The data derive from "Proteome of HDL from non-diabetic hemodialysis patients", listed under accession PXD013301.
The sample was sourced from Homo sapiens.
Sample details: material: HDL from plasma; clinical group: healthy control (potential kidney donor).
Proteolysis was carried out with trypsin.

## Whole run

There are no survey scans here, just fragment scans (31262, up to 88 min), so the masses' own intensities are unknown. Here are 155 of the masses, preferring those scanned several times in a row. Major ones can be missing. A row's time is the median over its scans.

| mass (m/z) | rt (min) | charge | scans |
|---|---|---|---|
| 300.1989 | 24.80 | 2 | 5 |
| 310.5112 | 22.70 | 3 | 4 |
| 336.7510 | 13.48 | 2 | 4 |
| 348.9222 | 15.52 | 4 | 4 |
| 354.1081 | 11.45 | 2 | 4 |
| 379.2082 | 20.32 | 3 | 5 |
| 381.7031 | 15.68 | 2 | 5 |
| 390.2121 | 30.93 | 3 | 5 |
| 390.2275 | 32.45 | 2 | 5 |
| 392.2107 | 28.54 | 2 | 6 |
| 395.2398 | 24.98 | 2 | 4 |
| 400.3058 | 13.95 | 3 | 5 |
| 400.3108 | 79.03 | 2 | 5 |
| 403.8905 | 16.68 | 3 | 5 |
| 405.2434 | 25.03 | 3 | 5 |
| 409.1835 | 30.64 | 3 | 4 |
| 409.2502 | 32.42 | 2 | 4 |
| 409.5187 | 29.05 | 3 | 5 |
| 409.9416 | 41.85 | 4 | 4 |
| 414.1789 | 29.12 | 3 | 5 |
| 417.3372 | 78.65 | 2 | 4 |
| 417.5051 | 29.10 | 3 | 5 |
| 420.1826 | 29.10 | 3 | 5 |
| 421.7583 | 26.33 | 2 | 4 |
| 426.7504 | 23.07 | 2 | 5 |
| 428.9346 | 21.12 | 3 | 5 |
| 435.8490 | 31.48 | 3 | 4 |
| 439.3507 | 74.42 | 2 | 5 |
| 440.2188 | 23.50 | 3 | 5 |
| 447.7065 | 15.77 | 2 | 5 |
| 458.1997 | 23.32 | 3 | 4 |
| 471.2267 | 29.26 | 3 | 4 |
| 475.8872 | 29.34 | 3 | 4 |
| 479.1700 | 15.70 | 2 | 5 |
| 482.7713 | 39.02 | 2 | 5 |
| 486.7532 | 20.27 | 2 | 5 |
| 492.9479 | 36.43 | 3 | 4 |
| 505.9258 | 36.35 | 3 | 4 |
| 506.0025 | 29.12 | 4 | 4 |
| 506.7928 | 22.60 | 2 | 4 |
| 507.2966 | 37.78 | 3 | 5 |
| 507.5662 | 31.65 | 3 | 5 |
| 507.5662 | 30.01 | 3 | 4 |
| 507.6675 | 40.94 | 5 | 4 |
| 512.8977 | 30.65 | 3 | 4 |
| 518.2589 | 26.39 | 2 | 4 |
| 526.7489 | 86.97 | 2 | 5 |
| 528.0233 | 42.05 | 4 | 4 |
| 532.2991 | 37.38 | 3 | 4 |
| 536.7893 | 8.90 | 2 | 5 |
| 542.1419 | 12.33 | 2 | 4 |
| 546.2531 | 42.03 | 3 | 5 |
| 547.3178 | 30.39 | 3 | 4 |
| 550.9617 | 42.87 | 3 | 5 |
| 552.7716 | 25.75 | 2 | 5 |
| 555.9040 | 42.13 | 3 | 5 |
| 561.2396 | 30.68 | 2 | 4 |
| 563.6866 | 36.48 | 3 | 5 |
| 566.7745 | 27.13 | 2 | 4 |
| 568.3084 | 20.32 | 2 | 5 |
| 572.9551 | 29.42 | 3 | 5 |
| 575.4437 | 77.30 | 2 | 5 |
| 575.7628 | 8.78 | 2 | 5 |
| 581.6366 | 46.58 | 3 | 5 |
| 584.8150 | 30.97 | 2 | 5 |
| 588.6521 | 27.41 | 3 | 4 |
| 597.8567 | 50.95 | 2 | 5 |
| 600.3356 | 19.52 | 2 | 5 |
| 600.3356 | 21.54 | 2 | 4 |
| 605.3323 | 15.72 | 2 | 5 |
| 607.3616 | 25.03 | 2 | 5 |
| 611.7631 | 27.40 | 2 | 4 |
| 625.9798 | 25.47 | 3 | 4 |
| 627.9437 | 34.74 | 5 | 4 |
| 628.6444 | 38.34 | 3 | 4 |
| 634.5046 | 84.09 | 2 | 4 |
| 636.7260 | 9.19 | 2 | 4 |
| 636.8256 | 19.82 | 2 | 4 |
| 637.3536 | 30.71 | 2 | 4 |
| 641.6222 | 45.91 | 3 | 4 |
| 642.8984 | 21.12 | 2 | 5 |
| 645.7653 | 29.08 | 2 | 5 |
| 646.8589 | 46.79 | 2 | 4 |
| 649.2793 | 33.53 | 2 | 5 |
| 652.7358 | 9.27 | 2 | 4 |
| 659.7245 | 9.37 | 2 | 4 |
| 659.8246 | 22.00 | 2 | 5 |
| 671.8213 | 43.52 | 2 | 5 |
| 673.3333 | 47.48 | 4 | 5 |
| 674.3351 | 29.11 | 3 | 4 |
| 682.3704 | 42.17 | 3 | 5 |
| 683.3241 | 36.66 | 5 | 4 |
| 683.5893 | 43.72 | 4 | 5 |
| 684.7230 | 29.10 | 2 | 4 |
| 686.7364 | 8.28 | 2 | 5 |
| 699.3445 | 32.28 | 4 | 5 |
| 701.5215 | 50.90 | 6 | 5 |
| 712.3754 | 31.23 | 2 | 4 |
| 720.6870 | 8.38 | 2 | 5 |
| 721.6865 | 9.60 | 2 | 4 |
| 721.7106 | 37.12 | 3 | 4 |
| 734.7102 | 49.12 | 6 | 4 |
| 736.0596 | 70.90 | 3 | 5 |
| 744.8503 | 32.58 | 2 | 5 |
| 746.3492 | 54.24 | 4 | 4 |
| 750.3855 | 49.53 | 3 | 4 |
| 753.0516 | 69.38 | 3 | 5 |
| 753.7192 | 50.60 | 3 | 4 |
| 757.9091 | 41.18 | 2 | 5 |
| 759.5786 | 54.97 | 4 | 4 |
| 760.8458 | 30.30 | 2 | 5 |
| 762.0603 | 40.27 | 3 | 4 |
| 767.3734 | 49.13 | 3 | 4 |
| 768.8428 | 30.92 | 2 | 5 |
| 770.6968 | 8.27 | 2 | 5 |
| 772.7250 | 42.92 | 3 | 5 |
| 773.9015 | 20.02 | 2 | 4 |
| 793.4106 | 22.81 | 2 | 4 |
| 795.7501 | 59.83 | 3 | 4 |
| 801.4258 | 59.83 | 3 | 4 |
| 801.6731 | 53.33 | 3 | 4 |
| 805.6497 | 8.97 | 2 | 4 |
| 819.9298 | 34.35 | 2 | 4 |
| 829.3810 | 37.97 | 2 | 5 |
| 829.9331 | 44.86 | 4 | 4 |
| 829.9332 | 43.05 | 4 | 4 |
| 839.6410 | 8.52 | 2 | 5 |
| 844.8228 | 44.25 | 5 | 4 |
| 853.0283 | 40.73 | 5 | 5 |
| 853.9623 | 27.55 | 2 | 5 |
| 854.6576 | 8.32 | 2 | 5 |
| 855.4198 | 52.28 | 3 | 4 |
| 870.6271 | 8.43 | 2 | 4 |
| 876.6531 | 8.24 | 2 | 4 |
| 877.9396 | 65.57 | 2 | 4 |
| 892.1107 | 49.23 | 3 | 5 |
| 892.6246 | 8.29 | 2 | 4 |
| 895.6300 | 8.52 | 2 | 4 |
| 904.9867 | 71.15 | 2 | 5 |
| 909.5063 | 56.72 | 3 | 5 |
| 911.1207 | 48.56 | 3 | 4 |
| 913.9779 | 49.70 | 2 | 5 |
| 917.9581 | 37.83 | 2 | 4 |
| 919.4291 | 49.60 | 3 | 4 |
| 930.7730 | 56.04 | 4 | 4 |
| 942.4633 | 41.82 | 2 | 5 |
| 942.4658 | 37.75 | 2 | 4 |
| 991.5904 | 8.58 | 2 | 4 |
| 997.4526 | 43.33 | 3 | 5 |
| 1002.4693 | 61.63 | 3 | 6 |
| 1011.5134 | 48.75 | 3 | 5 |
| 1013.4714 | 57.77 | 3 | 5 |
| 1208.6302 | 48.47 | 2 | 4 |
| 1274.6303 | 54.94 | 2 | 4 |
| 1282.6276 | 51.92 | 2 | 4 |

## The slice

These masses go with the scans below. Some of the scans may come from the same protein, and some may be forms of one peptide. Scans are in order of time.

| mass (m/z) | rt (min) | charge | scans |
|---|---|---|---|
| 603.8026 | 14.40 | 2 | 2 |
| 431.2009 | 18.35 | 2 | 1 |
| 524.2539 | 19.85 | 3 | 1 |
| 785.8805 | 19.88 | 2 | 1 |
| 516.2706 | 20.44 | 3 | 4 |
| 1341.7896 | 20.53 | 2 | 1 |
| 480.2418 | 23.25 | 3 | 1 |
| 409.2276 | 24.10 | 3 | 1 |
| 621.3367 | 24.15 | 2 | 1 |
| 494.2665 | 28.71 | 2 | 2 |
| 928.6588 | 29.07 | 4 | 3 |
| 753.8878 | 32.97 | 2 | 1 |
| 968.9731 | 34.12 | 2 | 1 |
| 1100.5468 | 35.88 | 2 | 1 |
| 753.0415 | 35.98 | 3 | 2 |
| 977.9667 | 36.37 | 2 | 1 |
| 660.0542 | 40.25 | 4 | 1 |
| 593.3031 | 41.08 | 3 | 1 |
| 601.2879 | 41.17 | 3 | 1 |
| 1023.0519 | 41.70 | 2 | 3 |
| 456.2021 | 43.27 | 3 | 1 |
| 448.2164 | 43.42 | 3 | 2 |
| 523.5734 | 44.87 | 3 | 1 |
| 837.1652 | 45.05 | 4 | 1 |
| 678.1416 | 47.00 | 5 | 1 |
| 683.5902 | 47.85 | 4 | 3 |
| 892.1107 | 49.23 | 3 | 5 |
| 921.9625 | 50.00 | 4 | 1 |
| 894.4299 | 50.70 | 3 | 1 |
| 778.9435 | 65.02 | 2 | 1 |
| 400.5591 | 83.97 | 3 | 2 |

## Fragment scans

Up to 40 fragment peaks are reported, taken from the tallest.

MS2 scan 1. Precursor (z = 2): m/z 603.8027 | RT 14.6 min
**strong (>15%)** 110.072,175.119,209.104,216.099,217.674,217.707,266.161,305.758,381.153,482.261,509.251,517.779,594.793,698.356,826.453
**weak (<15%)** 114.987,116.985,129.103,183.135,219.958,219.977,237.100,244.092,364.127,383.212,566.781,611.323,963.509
Peptide call: [Carbamidomethyl]-DAHKSEVAHR
Posterior probability: 70%
Competing matches: D[Carbamidomethyl]AHKSEVAHR [15%]
From: Albumin (ALB, P02768)
Interpreted peaks under the best match:
110.072: imm H
175.119: y1
209.104: AH internal
216.099: a2
244.092: b2
266.161: HK internal
381.153: b3
383.212: y3
482.261: y8 2+
509.251: b4
517.779: y9 2+
594.793: parent-H2O 2+
611.323: y5
698.356: y6
826.453: y7
963.509: y8

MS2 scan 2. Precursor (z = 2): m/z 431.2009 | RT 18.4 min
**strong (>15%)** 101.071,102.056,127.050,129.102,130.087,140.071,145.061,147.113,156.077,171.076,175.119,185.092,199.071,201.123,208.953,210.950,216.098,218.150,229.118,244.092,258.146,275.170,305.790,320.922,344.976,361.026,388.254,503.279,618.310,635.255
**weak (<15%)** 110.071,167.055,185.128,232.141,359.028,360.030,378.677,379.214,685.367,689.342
Peptide call: [Carbamidomethyl]-DADDLQK
Posterior probability: 60%
Competing matches: D[Carbamidomethyl]ADDLQK [30%]
From: Apolipoprotein E (APOE, P02649)
Interpreted peaks under the best match:
101.071: imm Q
129.102: y1-H2O
130.087: y1-NH3
145.061: a1
147.113: y1
216.098: a2
244.092: b2
258.146: y2-NH3
275.170: y2
388.254: y3
503.279: y4
618.310: y5
689.342: y6

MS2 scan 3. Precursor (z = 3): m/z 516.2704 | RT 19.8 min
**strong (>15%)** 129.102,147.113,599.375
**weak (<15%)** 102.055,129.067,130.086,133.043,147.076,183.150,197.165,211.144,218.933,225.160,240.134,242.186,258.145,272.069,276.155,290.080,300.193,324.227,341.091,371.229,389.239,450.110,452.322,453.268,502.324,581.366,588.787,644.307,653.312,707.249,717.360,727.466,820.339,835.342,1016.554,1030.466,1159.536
Peptide call: LKEC[Carbamidomethyl]C[Carbamidomethyl]EKPLLEK
Posterior probability: 99%
From: Albumin (ALB, P02768)
Interpreted peaks:
102.055: imm E
129.102: y1-H2O
130.086: y1-NH3
133.043: imm C(cam)
147.113: y1
183.150: PL-CO internal
211.144: PL internal
225.160: b2-NH3
242.186: b2
258.145: y2-H2O
272.069: EC[Carbamidomethyl]-H2O internal
276.155: y2
290.080: EC[Carbamidomethyl] internal
300.193: y5 2+
324.227: PLL internal
371.229: b3
389.239: y3
450.110: EC[Carbamidomethyl]C[Carbamidomethyl] internal
452.322: KPLL internal
453.268: PLLE internal
502.324: y4
581.366: y5-H2O
588.787: y9 2+
599.375: y5
644.307: y10-H2O 2+
653.312: y10 2+
717.360: y11 2+
727.466: y6
820.339: b6
1016.554: y8
1159.536: y9-NH3

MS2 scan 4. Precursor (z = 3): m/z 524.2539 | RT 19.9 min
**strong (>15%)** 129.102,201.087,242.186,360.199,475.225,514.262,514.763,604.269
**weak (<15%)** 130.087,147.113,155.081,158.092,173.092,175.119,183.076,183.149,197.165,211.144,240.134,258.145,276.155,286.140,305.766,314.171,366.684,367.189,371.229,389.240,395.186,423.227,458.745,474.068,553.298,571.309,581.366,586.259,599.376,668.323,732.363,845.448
Against scan 3, the neutral mass is about 23.95 Da heavier. Recurring here: that scan's b2, b3, y1, y2, y3 and y5.
Peptide call: LKEC[Carbamidomethyl]C[Carbamidomethyl]EKPLLEK + an aluminium ion in place of three protons (+23.958 Da) (site open)
Posterior probability: 90%
From: Albumin (ALB, P02768)
Interpreted peaks:
129.102: y1-H2O
130.087: y1-NH3
147.113: y1
242.186: b2
258.145: y2-H2O
276.155: y2
371.229: b3
389.240: y3
581.366: y5-H2O
599.376: y5

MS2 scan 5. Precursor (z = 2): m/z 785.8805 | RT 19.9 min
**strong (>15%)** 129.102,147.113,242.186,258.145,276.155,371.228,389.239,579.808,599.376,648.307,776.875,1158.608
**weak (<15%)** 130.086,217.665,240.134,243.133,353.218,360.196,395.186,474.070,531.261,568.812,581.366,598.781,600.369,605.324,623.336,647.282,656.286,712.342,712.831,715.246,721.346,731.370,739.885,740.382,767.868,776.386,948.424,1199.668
The same neutral mass as scan 4, at another charge and at about the same time. A modification may sit on another residue here, which would move the fragments between the two sites. Shared peaks include scan 4's b2, y1, y2, y3 and y5.
Peptide call: LKEC[Carbamidomethyl]C[Carbamidomethyl]EKPLLEK and an aluminium ion in place of three protons (+23.958 Da), position not fixed by the fragments
Posterior probability: 90%
From: Albumin (ALB, P02768)
Interpreted peaks:
129.102: y1-H2O
130.086: y1-NH3
147.113: y1
242.186: b2
243.133: LE internal
258.145: y2-H2O
276.155: y2
371.228: y3-H2O
389.239: y3
395.186: b3
474.070: E[Cation:Al]C[Carbamidomethyl]C[Carbamidomethyl] internal
581.366: y5-H2O
599.376: y5
648.307: b10 2+
656.286: y10-H2O 2+
712.831: b11 2+
715.246: b5
776.875: parent-H2O 2+

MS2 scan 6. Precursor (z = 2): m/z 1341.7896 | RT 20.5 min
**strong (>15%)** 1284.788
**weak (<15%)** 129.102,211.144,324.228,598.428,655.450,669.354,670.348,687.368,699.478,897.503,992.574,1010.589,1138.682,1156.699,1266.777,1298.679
Peptide call: no reliable match

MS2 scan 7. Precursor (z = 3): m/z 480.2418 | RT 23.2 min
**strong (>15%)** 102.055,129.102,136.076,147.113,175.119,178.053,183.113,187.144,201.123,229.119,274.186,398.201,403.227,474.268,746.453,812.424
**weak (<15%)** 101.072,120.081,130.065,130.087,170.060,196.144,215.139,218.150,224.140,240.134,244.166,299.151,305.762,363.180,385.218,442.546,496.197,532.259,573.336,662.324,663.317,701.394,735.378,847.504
Peptide call: no peptide assigned

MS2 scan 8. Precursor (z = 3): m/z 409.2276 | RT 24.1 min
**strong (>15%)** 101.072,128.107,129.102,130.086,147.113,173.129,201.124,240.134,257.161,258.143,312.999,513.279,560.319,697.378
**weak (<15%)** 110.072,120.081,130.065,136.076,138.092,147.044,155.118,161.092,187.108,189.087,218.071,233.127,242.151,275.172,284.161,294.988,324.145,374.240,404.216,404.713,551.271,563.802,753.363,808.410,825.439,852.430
Peptide call: VTSIQHWVQK
Posterior probability: 99%
From: Haptoglobin-related protein (HPR, P00739)
Interpreted peaks:
101.072: imm Q
110.072: imm H
129.102: y1-H2O
130.086: y1-NH3
138.092: y2 2+
147.113: y1
161.092: TS-CO internal
173.129: a2
189.087: TS internal
201.124: b2
242.151: IQ internal
257.161: y2-H2O
258.143: y2-NH3
275.172: y2
324.145: HW internal
374.240: y3
404.713: y6-NH3 2+
513.279: y8 2+
551.271: QHWV internal
560.319: y4
563.802: y9 2+
697.378: y5
808.410: y6-NH3
825.439: y6
852.430: b7

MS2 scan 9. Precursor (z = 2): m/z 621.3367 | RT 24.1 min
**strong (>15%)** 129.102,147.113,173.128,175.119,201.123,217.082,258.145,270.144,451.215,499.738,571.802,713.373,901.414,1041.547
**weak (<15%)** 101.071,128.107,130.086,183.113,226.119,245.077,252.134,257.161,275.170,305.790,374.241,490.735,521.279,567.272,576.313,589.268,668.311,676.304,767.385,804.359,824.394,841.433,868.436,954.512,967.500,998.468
Against scan 8, the neutral mass is about 16.00 Da heavier. The peaks in common include scan 8's b2, y1, y2 and y3. Shifted by that mass, divided by the ion's charge: scan 8's b7 to 868.436, y4 to 576.313, y5 to 713.373, y6 to 841.433, y8 2+ to 521.279.
Peptide call: VTSIQHW[Oxidation]VQK
Posterior probability: 90%
From: Haptoglobin-related protein (HPR, P00739)
Interpreted peaks:
101.071: imm Q
129.102: y1-H2O
130.086: y1-NH3
147.113: y1
173.128: a2
183.113: b2-H2O
201.123: b2
257.161: y2-H2O
258.145: y2-NH3
270.144: b3-H2O
275.170: y2
374.241: y3
521.279: y8 2+
567.272: QHW[Oxidation]V internal
571.802: y9 2+
576.313: y4
713.373: y5
841.433: y6
868.436: b7
954.512: y7
967.500: b8
1041.547: y8

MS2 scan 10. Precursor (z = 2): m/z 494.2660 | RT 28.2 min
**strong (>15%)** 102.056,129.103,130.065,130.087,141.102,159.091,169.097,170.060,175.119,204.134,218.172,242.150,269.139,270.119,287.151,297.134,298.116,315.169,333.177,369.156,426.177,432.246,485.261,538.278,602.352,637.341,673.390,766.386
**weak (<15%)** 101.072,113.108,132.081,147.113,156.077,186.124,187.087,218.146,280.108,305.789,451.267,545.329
Peptide call: QWAGLVE[Carbamidomethyl]K
Posterior probability: 70%
Competing matches: QWAGLVEK[Carbamidomethyl] [5%]
From: Apolipoprotein E (APOE, P02649), if the peptide is right
Interpreted peaks under the best match:
101.072: a1
129.103: y1-H2O
130.087: y1-NH3
147.113: y1
159.091: imm W
242.150: AGL internal
287.151: a2
297.134: b2-H2O
298.116: b2-NH3
315.169: y2-H2O
333.177: y2
369.156: b3-NH3
426.177: b4-NH3
432.246: y3
485.261: parent-H2O 2+
538.278: b5-H2O
545.329: y4
602.352: y5
637.341: b6-H2O
673.390: y6

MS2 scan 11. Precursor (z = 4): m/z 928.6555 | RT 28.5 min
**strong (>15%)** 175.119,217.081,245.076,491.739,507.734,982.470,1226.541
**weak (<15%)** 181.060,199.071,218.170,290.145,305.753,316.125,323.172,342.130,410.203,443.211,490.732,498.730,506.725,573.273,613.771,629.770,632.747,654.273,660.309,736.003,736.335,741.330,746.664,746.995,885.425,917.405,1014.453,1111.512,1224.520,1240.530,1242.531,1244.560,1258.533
Peptide call: SESTSGATQFMPDPKLM[Oxidation]DHGQSHPEDIDMYSTR
Posterior probability: 45%
Competing matches: SESTSGATQFM[Oxidation]PDPKLMDHGQSHPEDIDMYSTR [10%]
From: MICOS complex subunit MIC27 (APOOL, Q6UXV4), if the peptide is right
Interpreted peaks under the best match:
175.119: y1
199.071: b2-H2O
217.081: b2
342.130: PED internal
443.211: y7 2+
613.771: y10 2+
885.425: y7
1224.520: b12
1226.541: y10
1244.560: y21 2+

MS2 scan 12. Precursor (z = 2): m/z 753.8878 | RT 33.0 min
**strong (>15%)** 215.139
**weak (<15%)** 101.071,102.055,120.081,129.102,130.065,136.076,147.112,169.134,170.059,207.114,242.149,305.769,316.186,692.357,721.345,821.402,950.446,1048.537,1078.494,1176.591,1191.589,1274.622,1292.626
Peptide call: AYKSELEEQLTPV
Posterior probability: 99%
From: Apolipoprotein E (APOE, P02649)
Interpreted peaks:
101.071: imm Q
102.055: imm E
136.076: imm Y
207.114: a2
215.139: y2
242.149: QL internal
316.186: y3
692.357: b6
821.402: b7
950.446: b8
1078.494: b9
1191.589: b10
1274.622: b11-H2O
1292.626: b11

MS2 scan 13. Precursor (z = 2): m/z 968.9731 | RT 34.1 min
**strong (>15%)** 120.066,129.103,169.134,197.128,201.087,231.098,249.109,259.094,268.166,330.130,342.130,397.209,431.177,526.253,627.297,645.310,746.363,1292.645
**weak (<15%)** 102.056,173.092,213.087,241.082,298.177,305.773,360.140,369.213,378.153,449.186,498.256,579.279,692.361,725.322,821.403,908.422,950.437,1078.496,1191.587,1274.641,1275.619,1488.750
Compared with scan 12, this peptide measures about 430.17 Da heavier. Shared peaks include scan 12's b6, b7, b8, b9, b10 and b11. Moved by the same mass: that scan's y2 to 645.310 (y6 here), y3 to 746.363 (y7 here).
Peptide call: AYKSELEEQLTPVAEET
Posterior probability: 99%
From: Apolipoprotein E (APOE, P02649)
Interpreted peaks:
102.056: y1-H2O
120.066: y1
169.134: PV-CO internal
173.092: AE-CO internal
197.128: PV internal
201.087: AE internal
231.098: y2-H2O
241.082: EE-H2O internal
249.109: y2
259.094: EE internal
268.166: PVA internal
298.177: TPV internal
330.130: AEE internal
360.140: y3-H2O
369.213: TPVA internal
378.153: y3
397.209: PVAE internal
431.177: y4-H2O
449.186: y4
526.253: PVAEE internal
579.279: b5
627.297: y6-H2O
645.310: y6
692.361: b6
746.363: y7
821.403: b7
950.437: b8
1078.496: b9
1191.587: b10
1274.641: b11-H2O
1275.619: b11-NH3
1292.645: b11
1488.750: b13

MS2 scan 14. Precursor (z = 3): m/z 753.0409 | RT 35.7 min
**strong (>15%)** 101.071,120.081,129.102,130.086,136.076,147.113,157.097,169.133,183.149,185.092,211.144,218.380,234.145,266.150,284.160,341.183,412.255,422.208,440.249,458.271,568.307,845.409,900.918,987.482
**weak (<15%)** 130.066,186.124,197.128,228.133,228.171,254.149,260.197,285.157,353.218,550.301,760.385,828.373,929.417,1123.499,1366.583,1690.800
Peptide call: SPVGVQPILNEH[Carbamidomethyl]TFC[Carbamidomethyl]VGMSK
Posterior probability: 85%
From: Haptoglobin-related protein (HPR, P00739)
Interpreted peaks:
101.071: imm Q
120.081: imm F
129.102: y1-H2O
130.086: y1-NH3
147.113: y1
157.097: a2
169.133: PV-CO internal
183.149: PI-CO internal
185.092: b2
197.128: PV internal
211.144: PI internal
228.133: VQ internal
234.145: y2
254.149: PVG internal
266.150: b3-H2O
284.160: b3
285.157: GVQ internal
341.183: b4
353.218: PVGV internal
412.255: a5
422.208: y4
440.249: b5
550.301: b6-H2O
568.307: b6
828.373: y7
845.409: y14 2+
900.918: y15-NH3 2+
929.417: y8
987.482: y17 2+
1123.499: y9
1366.583: y11

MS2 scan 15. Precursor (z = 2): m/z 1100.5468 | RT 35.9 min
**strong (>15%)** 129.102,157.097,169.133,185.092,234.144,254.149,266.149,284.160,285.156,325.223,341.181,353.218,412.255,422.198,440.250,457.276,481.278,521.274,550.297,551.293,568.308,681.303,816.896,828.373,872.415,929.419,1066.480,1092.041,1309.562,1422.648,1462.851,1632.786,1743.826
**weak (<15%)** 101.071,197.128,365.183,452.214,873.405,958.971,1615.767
Against scan 14, this peptide measures about 57.02 Da lighter. Shared peaks include scan 14's b2, b3, b4, b5, b6, y2, y7 and y8. Shifted by that mass, divided by the ion's charge: scan 14's y4 to 365.183 (y3 here), y9 to 1066.480, y11 to 1309.562, y14 2+ to 816.896, y17 2+ to 958.971.
Peptide call: SPVGVQPILNEHTFC[Carbamidomethyl]VGMSK
Posterior probability: 99%
From: Haptoglobin-related protein (HPR, P00739)
Interpreted peaks:
101.071: imm Q
129.102: y1-H2O
157.097: a2
169.133: PV-CO internal
185.092: b2
197.128: PV internal
234.144: y2
254.149: PVG internal
266.149: b3-H2O
284.160: b3
285.156: GVQ internal
341.181: b4
353.218: PVGV internal
365.183: y3
412.255: a5
440.250: b5
481.278: PVGVQ internal
521.274: y5
550.297: b6-H2O
568.308: b6
681.303: y6
816.896: y14 2+
828.373: y7
872.415: y15-NH3 2+
929.419: y8
958.971: y17 2+
1066.480: y9
1092.041: parent-NH3 2+
1309.562: y11
1422.648: y12
1615.767: y14-NH3
1632.786: y14
1743.826: y15-NH3

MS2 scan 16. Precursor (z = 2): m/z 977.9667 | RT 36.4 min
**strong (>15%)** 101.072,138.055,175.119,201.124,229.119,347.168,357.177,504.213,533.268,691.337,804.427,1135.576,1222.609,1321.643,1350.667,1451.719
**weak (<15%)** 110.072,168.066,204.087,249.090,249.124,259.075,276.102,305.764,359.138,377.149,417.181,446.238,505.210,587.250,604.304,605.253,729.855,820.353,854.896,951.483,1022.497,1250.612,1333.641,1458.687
Peptide call: TFTFHADIC[Carbamidomethyl]TLSEKER
Posterior probability: 90%
From: Albumin (ALB, P02768)
Interpreted peaks:
110.072: imm H
175.119: y1
249.124: b2
729.855: y12 2+
820.353: b7
1022.497: y8
1135.576: y9
1250.612: y10
1321.643: y11
1458.687: y12

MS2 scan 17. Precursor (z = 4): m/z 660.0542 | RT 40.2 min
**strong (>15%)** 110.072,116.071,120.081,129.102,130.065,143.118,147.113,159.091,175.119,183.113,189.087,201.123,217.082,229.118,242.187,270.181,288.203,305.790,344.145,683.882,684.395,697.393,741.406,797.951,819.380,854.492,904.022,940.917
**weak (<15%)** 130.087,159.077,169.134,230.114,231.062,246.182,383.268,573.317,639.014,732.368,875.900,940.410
Peptide call: LDDLWEDITHSLHDQGHSHLGDP
Posterior probability: 60%
From: Apolipoprotein A-V (APOA5, Q6Q788), if the peptide is right
Interpreted peaks:
110.072: imm H
116.071: y1
159.091: imm W
201.123: a2
229.118: b2
344.145: b3
819.380: y8
875.900: y16 2+

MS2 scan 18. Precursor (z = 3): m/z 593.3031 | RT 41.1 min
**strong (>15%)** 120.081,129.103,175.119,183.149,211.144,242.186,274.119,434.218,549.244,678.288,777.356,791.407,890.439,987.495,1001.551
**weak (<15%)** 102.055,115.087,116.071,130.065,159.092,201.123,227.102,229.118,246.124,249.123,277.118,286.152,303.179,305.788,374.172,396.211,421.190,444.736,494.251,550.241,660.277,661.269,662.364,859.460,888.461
Peptide call: LKSWFEPLVEDMQR
Posterior probability: 99%
From: Apolipoprotein E (APOE, P02649)
Interpreted peaks:
102.055: imm E
120.081: imm F
159.092: imm W
175.119: y1
183.149: PL-CO internal
201.123: VE-CO internal
211.144: PL internal
227.102: EP internal
229.118: VE internal
242.186: b2
246.124: SW-CO internal
249.123: FE-CO internal
274.119: SW internal
277.118: FE internal
286.152: y2-NH3
303.179: y2
374.172: FEP internal
396.211: b6 2+
421.190: SWF internal
434.218: y3
444.736: b7 2+
494.251: y8 2+
549.244: y4
660.277: y5-H2O
661.269: y5-NH3
662.364: b5
678.288: y5
777.356: y6
791.407: b6
888.461: b7
890.439: y7
987.495: y8
1001.551: b8

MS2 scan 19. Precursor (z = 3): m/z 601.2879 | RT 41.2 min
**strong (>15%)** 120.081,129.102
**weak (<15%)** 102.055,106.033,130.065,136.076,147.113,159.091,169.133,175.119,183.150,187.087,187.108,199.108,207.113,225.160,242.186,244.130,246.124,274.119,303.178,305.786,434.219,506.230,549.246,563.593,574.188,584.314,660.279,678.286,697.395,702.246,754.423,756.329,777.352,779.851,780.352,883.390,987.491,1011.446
Against scan 18, this peptide measures about 23.95 Da heavier. The peaks in common include scan 18's b2, y1, y2, y3 and y4. Shifted by that mass, divided by the ion's charge: scan 18's y5 to 702.246, y8 to 1011.446, y8 2+ to 506.230.
Peptide call: LKSWFEPLVEDMQR, carrying an aluminium ion in place of three protons (+23.958 Da) at an undetermined site
Posterior probability: 90%
From: Apolipoprotein E (APOE, P02649)
Interpreted peaks:
102.055: imm E
120.081: imm F
159.091: imm W
175.119: y1
225.160: b2-NH3
242.186: b2
303.178: y2
434.219: y3
506.230: y8 2+
549.246: y4
563.593: y13 3+
702.246: y5
1011.446: y8

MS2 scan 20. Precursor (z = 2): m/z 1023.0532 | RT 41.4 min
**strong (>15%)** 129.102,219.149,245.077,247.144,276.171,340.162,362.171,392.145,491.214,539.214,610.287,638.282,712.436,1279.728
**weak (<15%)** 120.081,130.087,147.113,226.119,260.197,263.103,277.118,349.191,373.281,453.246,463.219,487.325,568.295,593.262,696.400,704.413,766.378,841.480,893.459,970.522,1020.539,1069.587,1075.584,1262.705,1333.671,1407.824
Peptide call: VFDEFKPLVEEPQNLIK
Posterior probability: 99%
From: Albumin (ALB, P02768)
Interpreted peaks:
120.081: imm F
129.102: y1-H2O
130.087: y1-NH3
147.113: y1
219.149: a2
226.119: PQ internal
245.077: DE internal
247.144: b2
260.197: y2
263.103: FD internal
276.171: FK internal
277.118: EF internal
340.162: PQN internal
362.171: b3
373.281: y3
392.145: FDE internal
453.246: PQNL internal
463.219: a4
487.325: y4
491.214: b4
539.214: FDEF internal
568.295: PLVEE internal
610.287: a5
638.282: b5
704.413: y12 2+
712.436: y6
766.378: b6
841.480: y7
893.459: b15 2+
970.522: y8
1069.587: y9
1075.584: b9
1262.705: y11-NH3
1279.728: y11
1333.671: b11
1407.824: y12

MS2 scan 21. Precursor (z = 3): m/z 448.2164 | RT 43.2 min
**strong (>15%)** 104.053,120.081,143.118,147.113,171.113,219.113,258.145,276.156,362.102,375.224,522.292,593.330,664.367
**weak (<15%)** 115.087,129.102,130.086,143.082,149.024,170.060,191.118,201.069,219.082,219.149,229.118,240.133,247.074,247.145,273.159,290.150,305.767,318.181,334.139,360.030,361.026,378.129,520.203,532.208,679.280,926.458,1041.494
Peptide call: AVMDDFAAFVEK
Posterior probability: 99%
From: Albumin (ALB, P02768)
Interpreted peaks:
104.053: imm M
115.087: AA-CO internal
120.081: imm F
129.102: y1-H2O
130.086: y1-NH3
143.082: AA internal
143.118: a2
147.113: y1
171.113: b2
191.118: FA-CO internal
219.082: MD-CO internal
219.113: FA internal
219.149: FV-CO internal
229.118: VE internal
247.074: MD internal
247.145: FV internal
258.145: y2-H2O
276.156: y2
290.150: FAA internal
318.181: AFV internal
334.139: DFA internal
362.102: MDD internal
375.224: y3
378.129: DDF internal
522.292: y4
532.208: b5
593.330: y5
664.367: y6
679.280: b6
926.458: y8
1041.494: y9

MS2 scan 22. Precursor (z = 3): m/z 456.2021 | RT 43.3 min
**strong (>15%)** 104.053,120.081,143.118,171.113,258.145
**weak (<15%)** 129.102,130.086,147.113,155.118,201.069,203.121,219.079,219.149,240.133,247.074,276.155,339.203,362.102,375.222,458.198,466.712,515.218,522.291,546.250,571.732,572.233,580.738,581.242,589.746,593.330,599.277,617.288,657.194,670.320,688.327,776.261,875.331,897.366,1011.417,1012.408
Against scan 21, this peptide measures about 23.96 Da heavier. The peaks in common include that scan's b2, y1, y2, y3, y4 and y5.
Peptide call: AVMDDFAAFVEK with an aluminium ion in place of three protons (+23.958 Da); the site is not settled
Posterior probability: 90%
From: Albumin (ALB, P02768)
Interpreted peaks:
104.053: imm M
120.081: imm F
129.102: y1-H2O
130.086: y1-NH3
143.118: a2
147.113: y1
171.113: b2
219.079: MD-CO internal
247.074: MD internal
258.145: y2-H2O
276.155: y2
375.222: y3
466.712: y8-H2O 2+
522.291: y4
589.746: y10-H2O 2+
593.330: y5

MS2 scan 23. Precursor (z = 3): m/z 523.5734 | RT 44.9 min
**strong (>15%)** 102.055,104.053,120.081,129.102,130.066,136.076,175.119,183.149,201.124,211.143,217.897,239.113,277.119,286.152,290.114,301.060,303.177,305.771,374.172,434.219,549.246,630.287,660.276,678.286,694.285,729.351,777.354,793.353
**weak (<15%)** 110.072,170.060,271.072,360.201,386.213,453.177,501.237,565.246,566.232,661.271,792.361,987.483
Against scan 18, this peptide measures about 209.19 Da lighter. The peaks in common include that scan's y1, y2, y3, y4, y5, y6 and y8. Moved by the same mass: that scan's b5 to 453.177 (b3 here), b8 to 792.361 (b6 here).
Peptide call: SW[Dioxidation]FEPLVEDMQR
Posterior probability: 85%
From: Apolipoprotein E (APOE, P02649)
Interpreted peaks:
102.055: imm E
104.053: imm M
120.081: imm F
175.119: y1
183.149: PL-CO internal
211.143: PL internal
277.119: FE internal
286.152: y2-NH3
303.177: y2
374.172: FEP internal
434.219: y3
453.177: b3
549.246: y4
660.276: y5-H2O
661.271: b5-H2O
678.286: y5
777.354: y6
792.361: b6
987.483: y8

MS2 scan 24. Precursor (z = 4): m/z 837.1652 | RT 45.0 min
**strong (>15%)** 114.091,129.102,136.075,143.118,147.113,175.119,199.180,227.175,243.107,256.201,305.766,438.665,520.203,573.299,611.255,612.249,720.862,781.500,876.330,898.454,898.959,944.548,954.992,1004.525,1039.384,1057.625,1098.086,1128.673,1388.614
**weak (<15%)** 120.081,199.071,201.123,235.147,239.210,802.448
Peptide call: RM[Oxidation]PC[Carbamidomethyl]AEDYLSVVLNQLC[Carbamidomethyl]VLHEKTPVSDR
Posterior probability: 90%
From: Albumin (ALB, P02768)
Interpreted peaks:
136.075: imm Y
175.119: y1
201.123: LS internal
243.107: NQ internal
438.665: b7 2+
520.203: b8 2+
573.299: y5
611.255: b10-H2O 2+
720.862: y12 2+
802.448: y7
876.330: b7
898.454: y15 2+
898.959: y15 2+ isotope
954.992: y16 2+
1004.525: y17 2+
1039.384: b8

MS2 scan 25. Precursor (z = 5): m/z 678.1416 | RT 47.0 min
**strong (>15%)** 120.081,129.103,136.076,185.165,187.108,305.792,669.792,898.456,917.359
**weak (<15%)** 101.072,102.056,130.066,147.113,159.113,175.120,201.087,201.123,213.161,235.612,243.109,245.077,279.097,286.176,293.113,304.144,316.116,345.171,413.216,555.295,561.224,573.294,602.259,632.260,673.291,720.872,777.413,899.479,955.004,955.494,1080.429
Peptide call: [Carbamidomethyl]-RMPC[Carbamidomethyl]AEDYLSVVLNQLC[Carbamidomethyl]VLHEKTPVSDR
Posterior probability: 35%
From: Albumin (ALB, P02768), if the peptide is right
Interpreted peaks:
101.072: imm Q
102.056: imm E
136.076: imm Y
159.113: SV-CO internal
175.120: y1
185.165: VL-CO internal
187.108: SV internal
201.087: AE internal
201.123: LS internal
213.161: VL internal
243.109: NQ internal
245.077: ED internal
279.097: DY internal
286.176: SVV internal
293.113: b4-NH3 2+
316.116: AED internal
345.171: b2
555.295: y5-H2O
573.294: y5
602.259: b4
632.260: b10-NH3 2+
673.291: b5
720.872: y12 2+
777.413: y13 2+
898.456: y15 2+
917.359: b7
955.004: y16 2+
1080.429: b8

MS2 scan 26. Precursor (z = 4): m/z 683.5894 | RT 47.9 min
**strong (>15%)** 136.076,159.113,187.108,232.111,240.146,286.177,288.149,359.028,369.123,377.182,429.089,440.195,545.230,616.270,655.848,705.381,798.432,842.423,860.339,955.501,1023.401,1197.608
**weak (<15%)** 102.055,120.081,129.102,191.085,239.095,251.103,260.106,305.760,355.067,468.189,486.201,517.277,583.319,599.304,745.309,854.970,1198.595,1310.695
Peptide call: RMPC[Carbamidomethyl]AEDYLSVVLNQLC[Carbamidomethyl]VLH[Carbamidomethyl]EK
Posterior probability: 45%
Competing matches: RMPC[Carbamidomethyl]AEDYLSVVLNQLC[Carbamidomethyl]VLHE[Carbamidomethyl]K [25%]
From: Albumin (ALB, P02768), if the peptide is right
Interpreted peaks under the best match:
102.055: imm E
129.102: y1-H2O
136.076: imm Y
159.113: SV-CO internal
187.108: SV internal
232.111: C[Carbamidomethyl]V-CO internal
260.106: C[Carbamidomethyl]V internal
286.177: SVV internal
288.149: b2
545.230: b4
583.319: y4
599.304: y9 2+
616.270: b5
655.848: y10 2+
705.381: y11 2+
745.309: b6
798.432: y13 2+
842.423: y6
854.970: y14 2+
860.339: b7
955.501: y7
1023.401: b8
1197.608: y9
1310.695: y10

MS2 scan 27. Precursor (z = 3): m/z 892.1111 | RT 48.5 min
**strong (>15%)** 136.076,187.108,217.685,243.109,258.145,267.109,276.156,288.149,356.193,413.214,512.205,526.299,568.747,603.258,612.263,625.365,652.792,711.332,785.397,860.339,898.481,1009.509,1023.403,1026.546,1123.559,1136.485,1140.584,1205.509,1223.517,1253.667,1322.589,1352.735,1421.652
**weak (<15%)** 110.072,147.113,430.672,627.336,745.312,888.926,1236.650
Peptide call: RMPC[Carbamidomethyl]AEDYLSVVLNQLC[Carbamidomethyl]VLHEK
Posterior probability: 99%
From: Albumin (ALB, P02768)
Interpreted peaks:
110.072: imm H
136.076: imm Y
147.113: y1
187.108: SV internal
243.109: NQ internal
258.145: y2-H2O
267.109: HE internal
276.156: y2
288.149: b2
356.193: LNQ internal
413.214: y3
430.672: b7 2+
512.205: b8 2+
526.299: y4
568.747: b9 2+
603.258: b10-H2O 2+
612.263: b10 2+
625.365: y5
627.336: y10 2+
652.792: b11-H2O 2+
711.332: b12 2+
745.312: b6
785.397: y6
860.339: b7
888.926: b15 2+
898.481: y7
1009.509: y8-NH3
1023.403: b8
1026.546: y8
1123.559: y9-NH3
1136.485: b9
1140.584: y9
1205.509: b10-H2O
1223.517: b10
1236.650: y10-NH3
1253.667: y10
1322.589: b11
1352.735: y11
1421.652: b12

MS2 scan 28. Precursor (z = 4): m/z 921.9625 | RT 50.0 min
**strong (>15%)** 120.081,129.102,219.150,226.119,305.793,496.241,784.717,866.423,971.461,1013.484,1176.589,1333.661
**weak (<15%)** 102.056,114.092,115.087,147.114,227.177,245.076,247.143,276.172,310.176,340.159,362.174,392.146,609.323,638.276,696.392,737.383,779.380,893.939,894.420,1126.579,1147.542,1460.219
Peptide call: VFDEFKPLVEEPQN[Deamidated]LIKQNC[Carbamidomethyl]ELFEQLGEYK
Posterior probability: 45%
Competing matches: VFDEFKPLVEEPQNLIKQN[Deamidated]C[Carbamidomethyl]ELFEQLGEYK [20%]; VFDEFKPLVEEPQ[Deamidated]NLIKQNC[Carbamidomethyl]ELFEQLGEYK [10%]; VFDEFKPLVEEPQNLIKQNC[Carbamidomethyl]ELFEQLGEYK picked at isotope +1 [5%]
From: Albumin (ALB, P02768)
Interpreted peaks under the best match:
102.056: imm E
120.081: imm F
129.102: y1-H2O
147.114: y1
219.150: a2
226.119: PQ internal
227.177: LI internal
245.076: DE internal
247.143: b2
310.176: y2
362.174: b3
392.146: FDE internal
496.241: y4
609.323: y5
638.276: b5
737.383: y6
784.717: y19 3+
866.423: y7
893.939: b15 2+
1013.484: y8
1126.579: y9
1176.589: y19 2+
1333.661: b11
1460.219: y24 2+

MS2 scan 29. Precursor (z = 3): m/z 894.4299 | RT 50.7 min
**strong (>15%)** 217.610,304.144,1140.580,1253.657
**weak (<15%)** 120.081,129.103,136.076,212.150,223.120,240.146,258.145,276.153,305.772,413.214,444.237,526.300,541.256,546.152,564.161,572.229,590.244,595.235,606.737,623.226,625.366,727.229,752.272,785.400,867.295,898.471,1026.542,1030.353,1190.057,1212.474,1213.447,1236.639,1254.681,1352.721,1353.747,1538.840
Relative to scan 27, the neutral mass is about 6.96 Da heavier. The peaks in common include that scan's y4, y5, y6, y7, y8, y9, y10 and y11. Shifted by that mass, divided by the ion's charge: that scan's b6 to 752.272, b7 to 867.295, b8 to 1030.353, b9 2+ to 572.229.
Peptide call: RM[Oxidation]PC[Trioxidation]AEDYLSVVLNQLC[Carbamidomethyl]VLHEK
Posterior probability: 85%
From: Albumin (ALB, P02768)
Interpreted peaks:
129.103: y1-H2O
136.076: imm Y
240.146: b2-CH4SO
258.145: y2-H2O
276.153: y2
304.144: b2
413.214: y3
526.300: y4
564.161: PC[Trioxidation]AED internal
572.229: b9 2+
595.235: a5
606.737: b10-H2O 2+
623.226: b5
625.366: y5
752.272: b6
785.400: y6
867.295: b7
898.471: y7
1026.542: y8
1030.353: b8
1140.580: y9
1212.474: b10-H2O
1213.447: b10-NH3
1236.639: y10-NH3
1253.657: y10
1352.721: y11
1538.840: y13

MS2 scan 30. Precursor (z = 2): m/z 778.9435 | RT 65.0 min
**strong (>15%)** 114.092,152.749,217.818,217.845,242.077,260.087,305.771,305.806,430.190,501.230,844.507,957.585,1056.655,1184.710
Peptide call: [Carbamidomethyl]-SDLGAVISLLLWGR
Posterior probability: 35%
From: Haptoglobin-related protein (HPR, P00739), if the peptide is right
Interpreted peaks:
242.077: b2-H2O
260.087: b2
430.190: b4
501.230: b5
844.507: y7
957.585: y8
1056.655: y9
1184.710: y11

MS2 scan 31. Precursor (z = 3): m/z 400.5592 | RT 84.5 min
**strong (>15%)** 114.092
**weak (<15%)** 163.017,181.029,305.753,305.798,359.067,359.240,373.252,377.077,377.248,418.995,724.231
Peptide call: unidentified

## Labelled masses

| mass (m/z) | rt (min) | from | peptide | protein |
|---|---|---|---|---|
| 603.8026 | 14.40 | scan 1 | [Carbamidomethyl]-DAHKSEVAHR (site uncertain) | ALB |
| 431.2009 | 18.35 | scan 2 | [Carbamidomethyl]-DADDLQK (site uncertain) | APOE |
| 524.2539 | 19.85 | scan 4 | LKEC[Carbamidomethyl]C[Carbamidomethyl]EKPLLEK + an aluminium ion in place of three protons (+23.958 Da) (site open) | ALB |
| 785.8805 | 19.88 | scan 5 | LKEC[Carbamidomethyl]C[Carbamidomethyl]EKPLLEK plus an aluminium ion in place of three protons (+23.958 Da), site not determined | ALB |
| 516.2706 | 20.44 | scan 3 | LKEC[Carbamidomethyl]C[Carbamidomethyl]EKPLLEK | ALB |
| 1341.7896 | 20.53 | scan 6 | no label | - |
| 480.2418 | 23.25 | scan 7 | no label | - |
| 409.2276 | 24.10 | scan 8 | VTSIQHWVQK | HPR |
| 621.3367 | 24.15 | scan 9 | VTSIQHW[Oxidation]VQK | HPR |
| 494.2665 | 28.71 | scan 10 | QWAGLVE[Carbamidomethyl]K (uncertain) | APOE, if the peptide is right |
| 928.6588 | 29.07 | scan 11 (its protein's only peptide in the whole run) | SESTSGATQFMPDPKLM[Oxidation]DHGQSHPEDIDMYSTR (only a guess) | APOOL, if the peptide is right (rests on one peptide) |
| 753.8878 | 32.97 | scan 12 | AYKSELEEQLTPV | APOE |
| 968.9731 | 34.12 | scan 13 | AYKSELEEQLTPVAEET | APOE |
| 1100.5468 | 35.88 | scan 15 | SPVGVQPILNEHTFC[Carbamidomethyl]VGMSK | HPR |
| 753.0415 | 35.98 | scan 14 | SPVGVQPILNEH[Carbamidomethyl]TFC[Carbamidomethyl]VGMSK | HPR |
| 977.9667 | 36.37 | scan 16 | TFTFHADIC[Carbamidomethyl]TLSEKER | ALB |
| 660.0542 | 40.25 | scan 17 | LDDLWEDITHSLHDQGHSHLGDP (uncertain) | APOA5, if the peptide is right |
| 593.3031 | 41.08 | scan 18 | LKSWFEPLVEDMQR | APOE |
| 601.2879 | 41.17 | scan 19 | LKSWFEPLVEDMQR with an aluminium ion in place of three protons (+23.958 Da); the site is not settled | APOE |
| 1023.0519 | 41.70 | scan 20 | VFDEFKPLVEEPQNLIK | ALB |
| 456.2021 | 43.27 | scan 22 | AVMDDFAAFVEK and an aluminium ion in place of three protons (+23.958 Da), position not fixed by the fragments | ALB |
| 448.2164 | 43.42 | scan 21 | AVMDDFAAFVEK | ALB |
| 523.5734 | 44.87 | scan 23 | SW[Dioxidation]FEPLVEDMQR | APOE |
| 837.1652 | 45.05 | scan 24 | RM[Oxidation]PC[Carbamidomethyl]AEDYLSVVLNQLC[Carbamidomethyl]VLHEKTPVSDR | ALB |
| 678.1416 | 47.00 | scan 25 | [Carbamidomethyl]-RMPC[Carbamidomethyl]AEDYLSVVLNQLC[Carbamidomethyl]VLHEKTPVSDR (only a guess) | ALB, if the peptide is right |
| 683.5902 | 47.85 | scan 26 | RMPC[Carbamidomethyl]AEDYLSVVLNQLC[Carbamidomethyl]VLH[Carbamidomethyl]EK (only a guess) | ALB, if the peptide is right |
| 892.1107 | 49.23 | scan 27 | RMPC[Carbamidomethyl]AEDYLSVVLNQLC[Carbamidomethyl]VLHEK | ALB |
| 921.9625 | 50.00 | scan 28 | VFDEFKPLVEEPQN[Deamidated]LIKQNC[Carbamidomethyl]ELFEQLGEYK (modification uncertain) | ALB |
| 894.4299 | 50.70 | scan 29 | RM[Oxidation]PC[Trioxidation]AEDYLSVVLNQLC[Carbamidomethyl]VLHEK | ALB |
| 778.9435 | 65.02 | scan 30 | [Carbamidomethyl]-SDLGAVISLLLWGR (only a guess) | HPR, if the peptide is right |
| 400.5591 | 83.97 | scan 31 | no label | - |

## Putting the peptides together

- Scans 1, 3, 4, 5, 16, 20, 21, 22, 24, 27, 28 and 29: 8 peptides of Albumin (ALB, P02768). These scans cover residues 25-34, 299-310, 397-426, 469-496, 530-545 and 570-581 of its 609 residues. Scans 25 and 26 may belong here too.
- Scans 2, 12, 13, 18, 19 and 23: 5 peptides of Apolipoprotein E (APOE, P02649). These scans cover residues 91-107, 169-175 and 279-292 of its 317 residues. Scan 10 may belong here too.
- Scans 8, 9, 14 and 15: 2 peptides of Haptoglobin-related protein (HPR, P00739). These scans cover residues 268-287 and 334-343 of its 348 residues. Scan 30 may belong here too.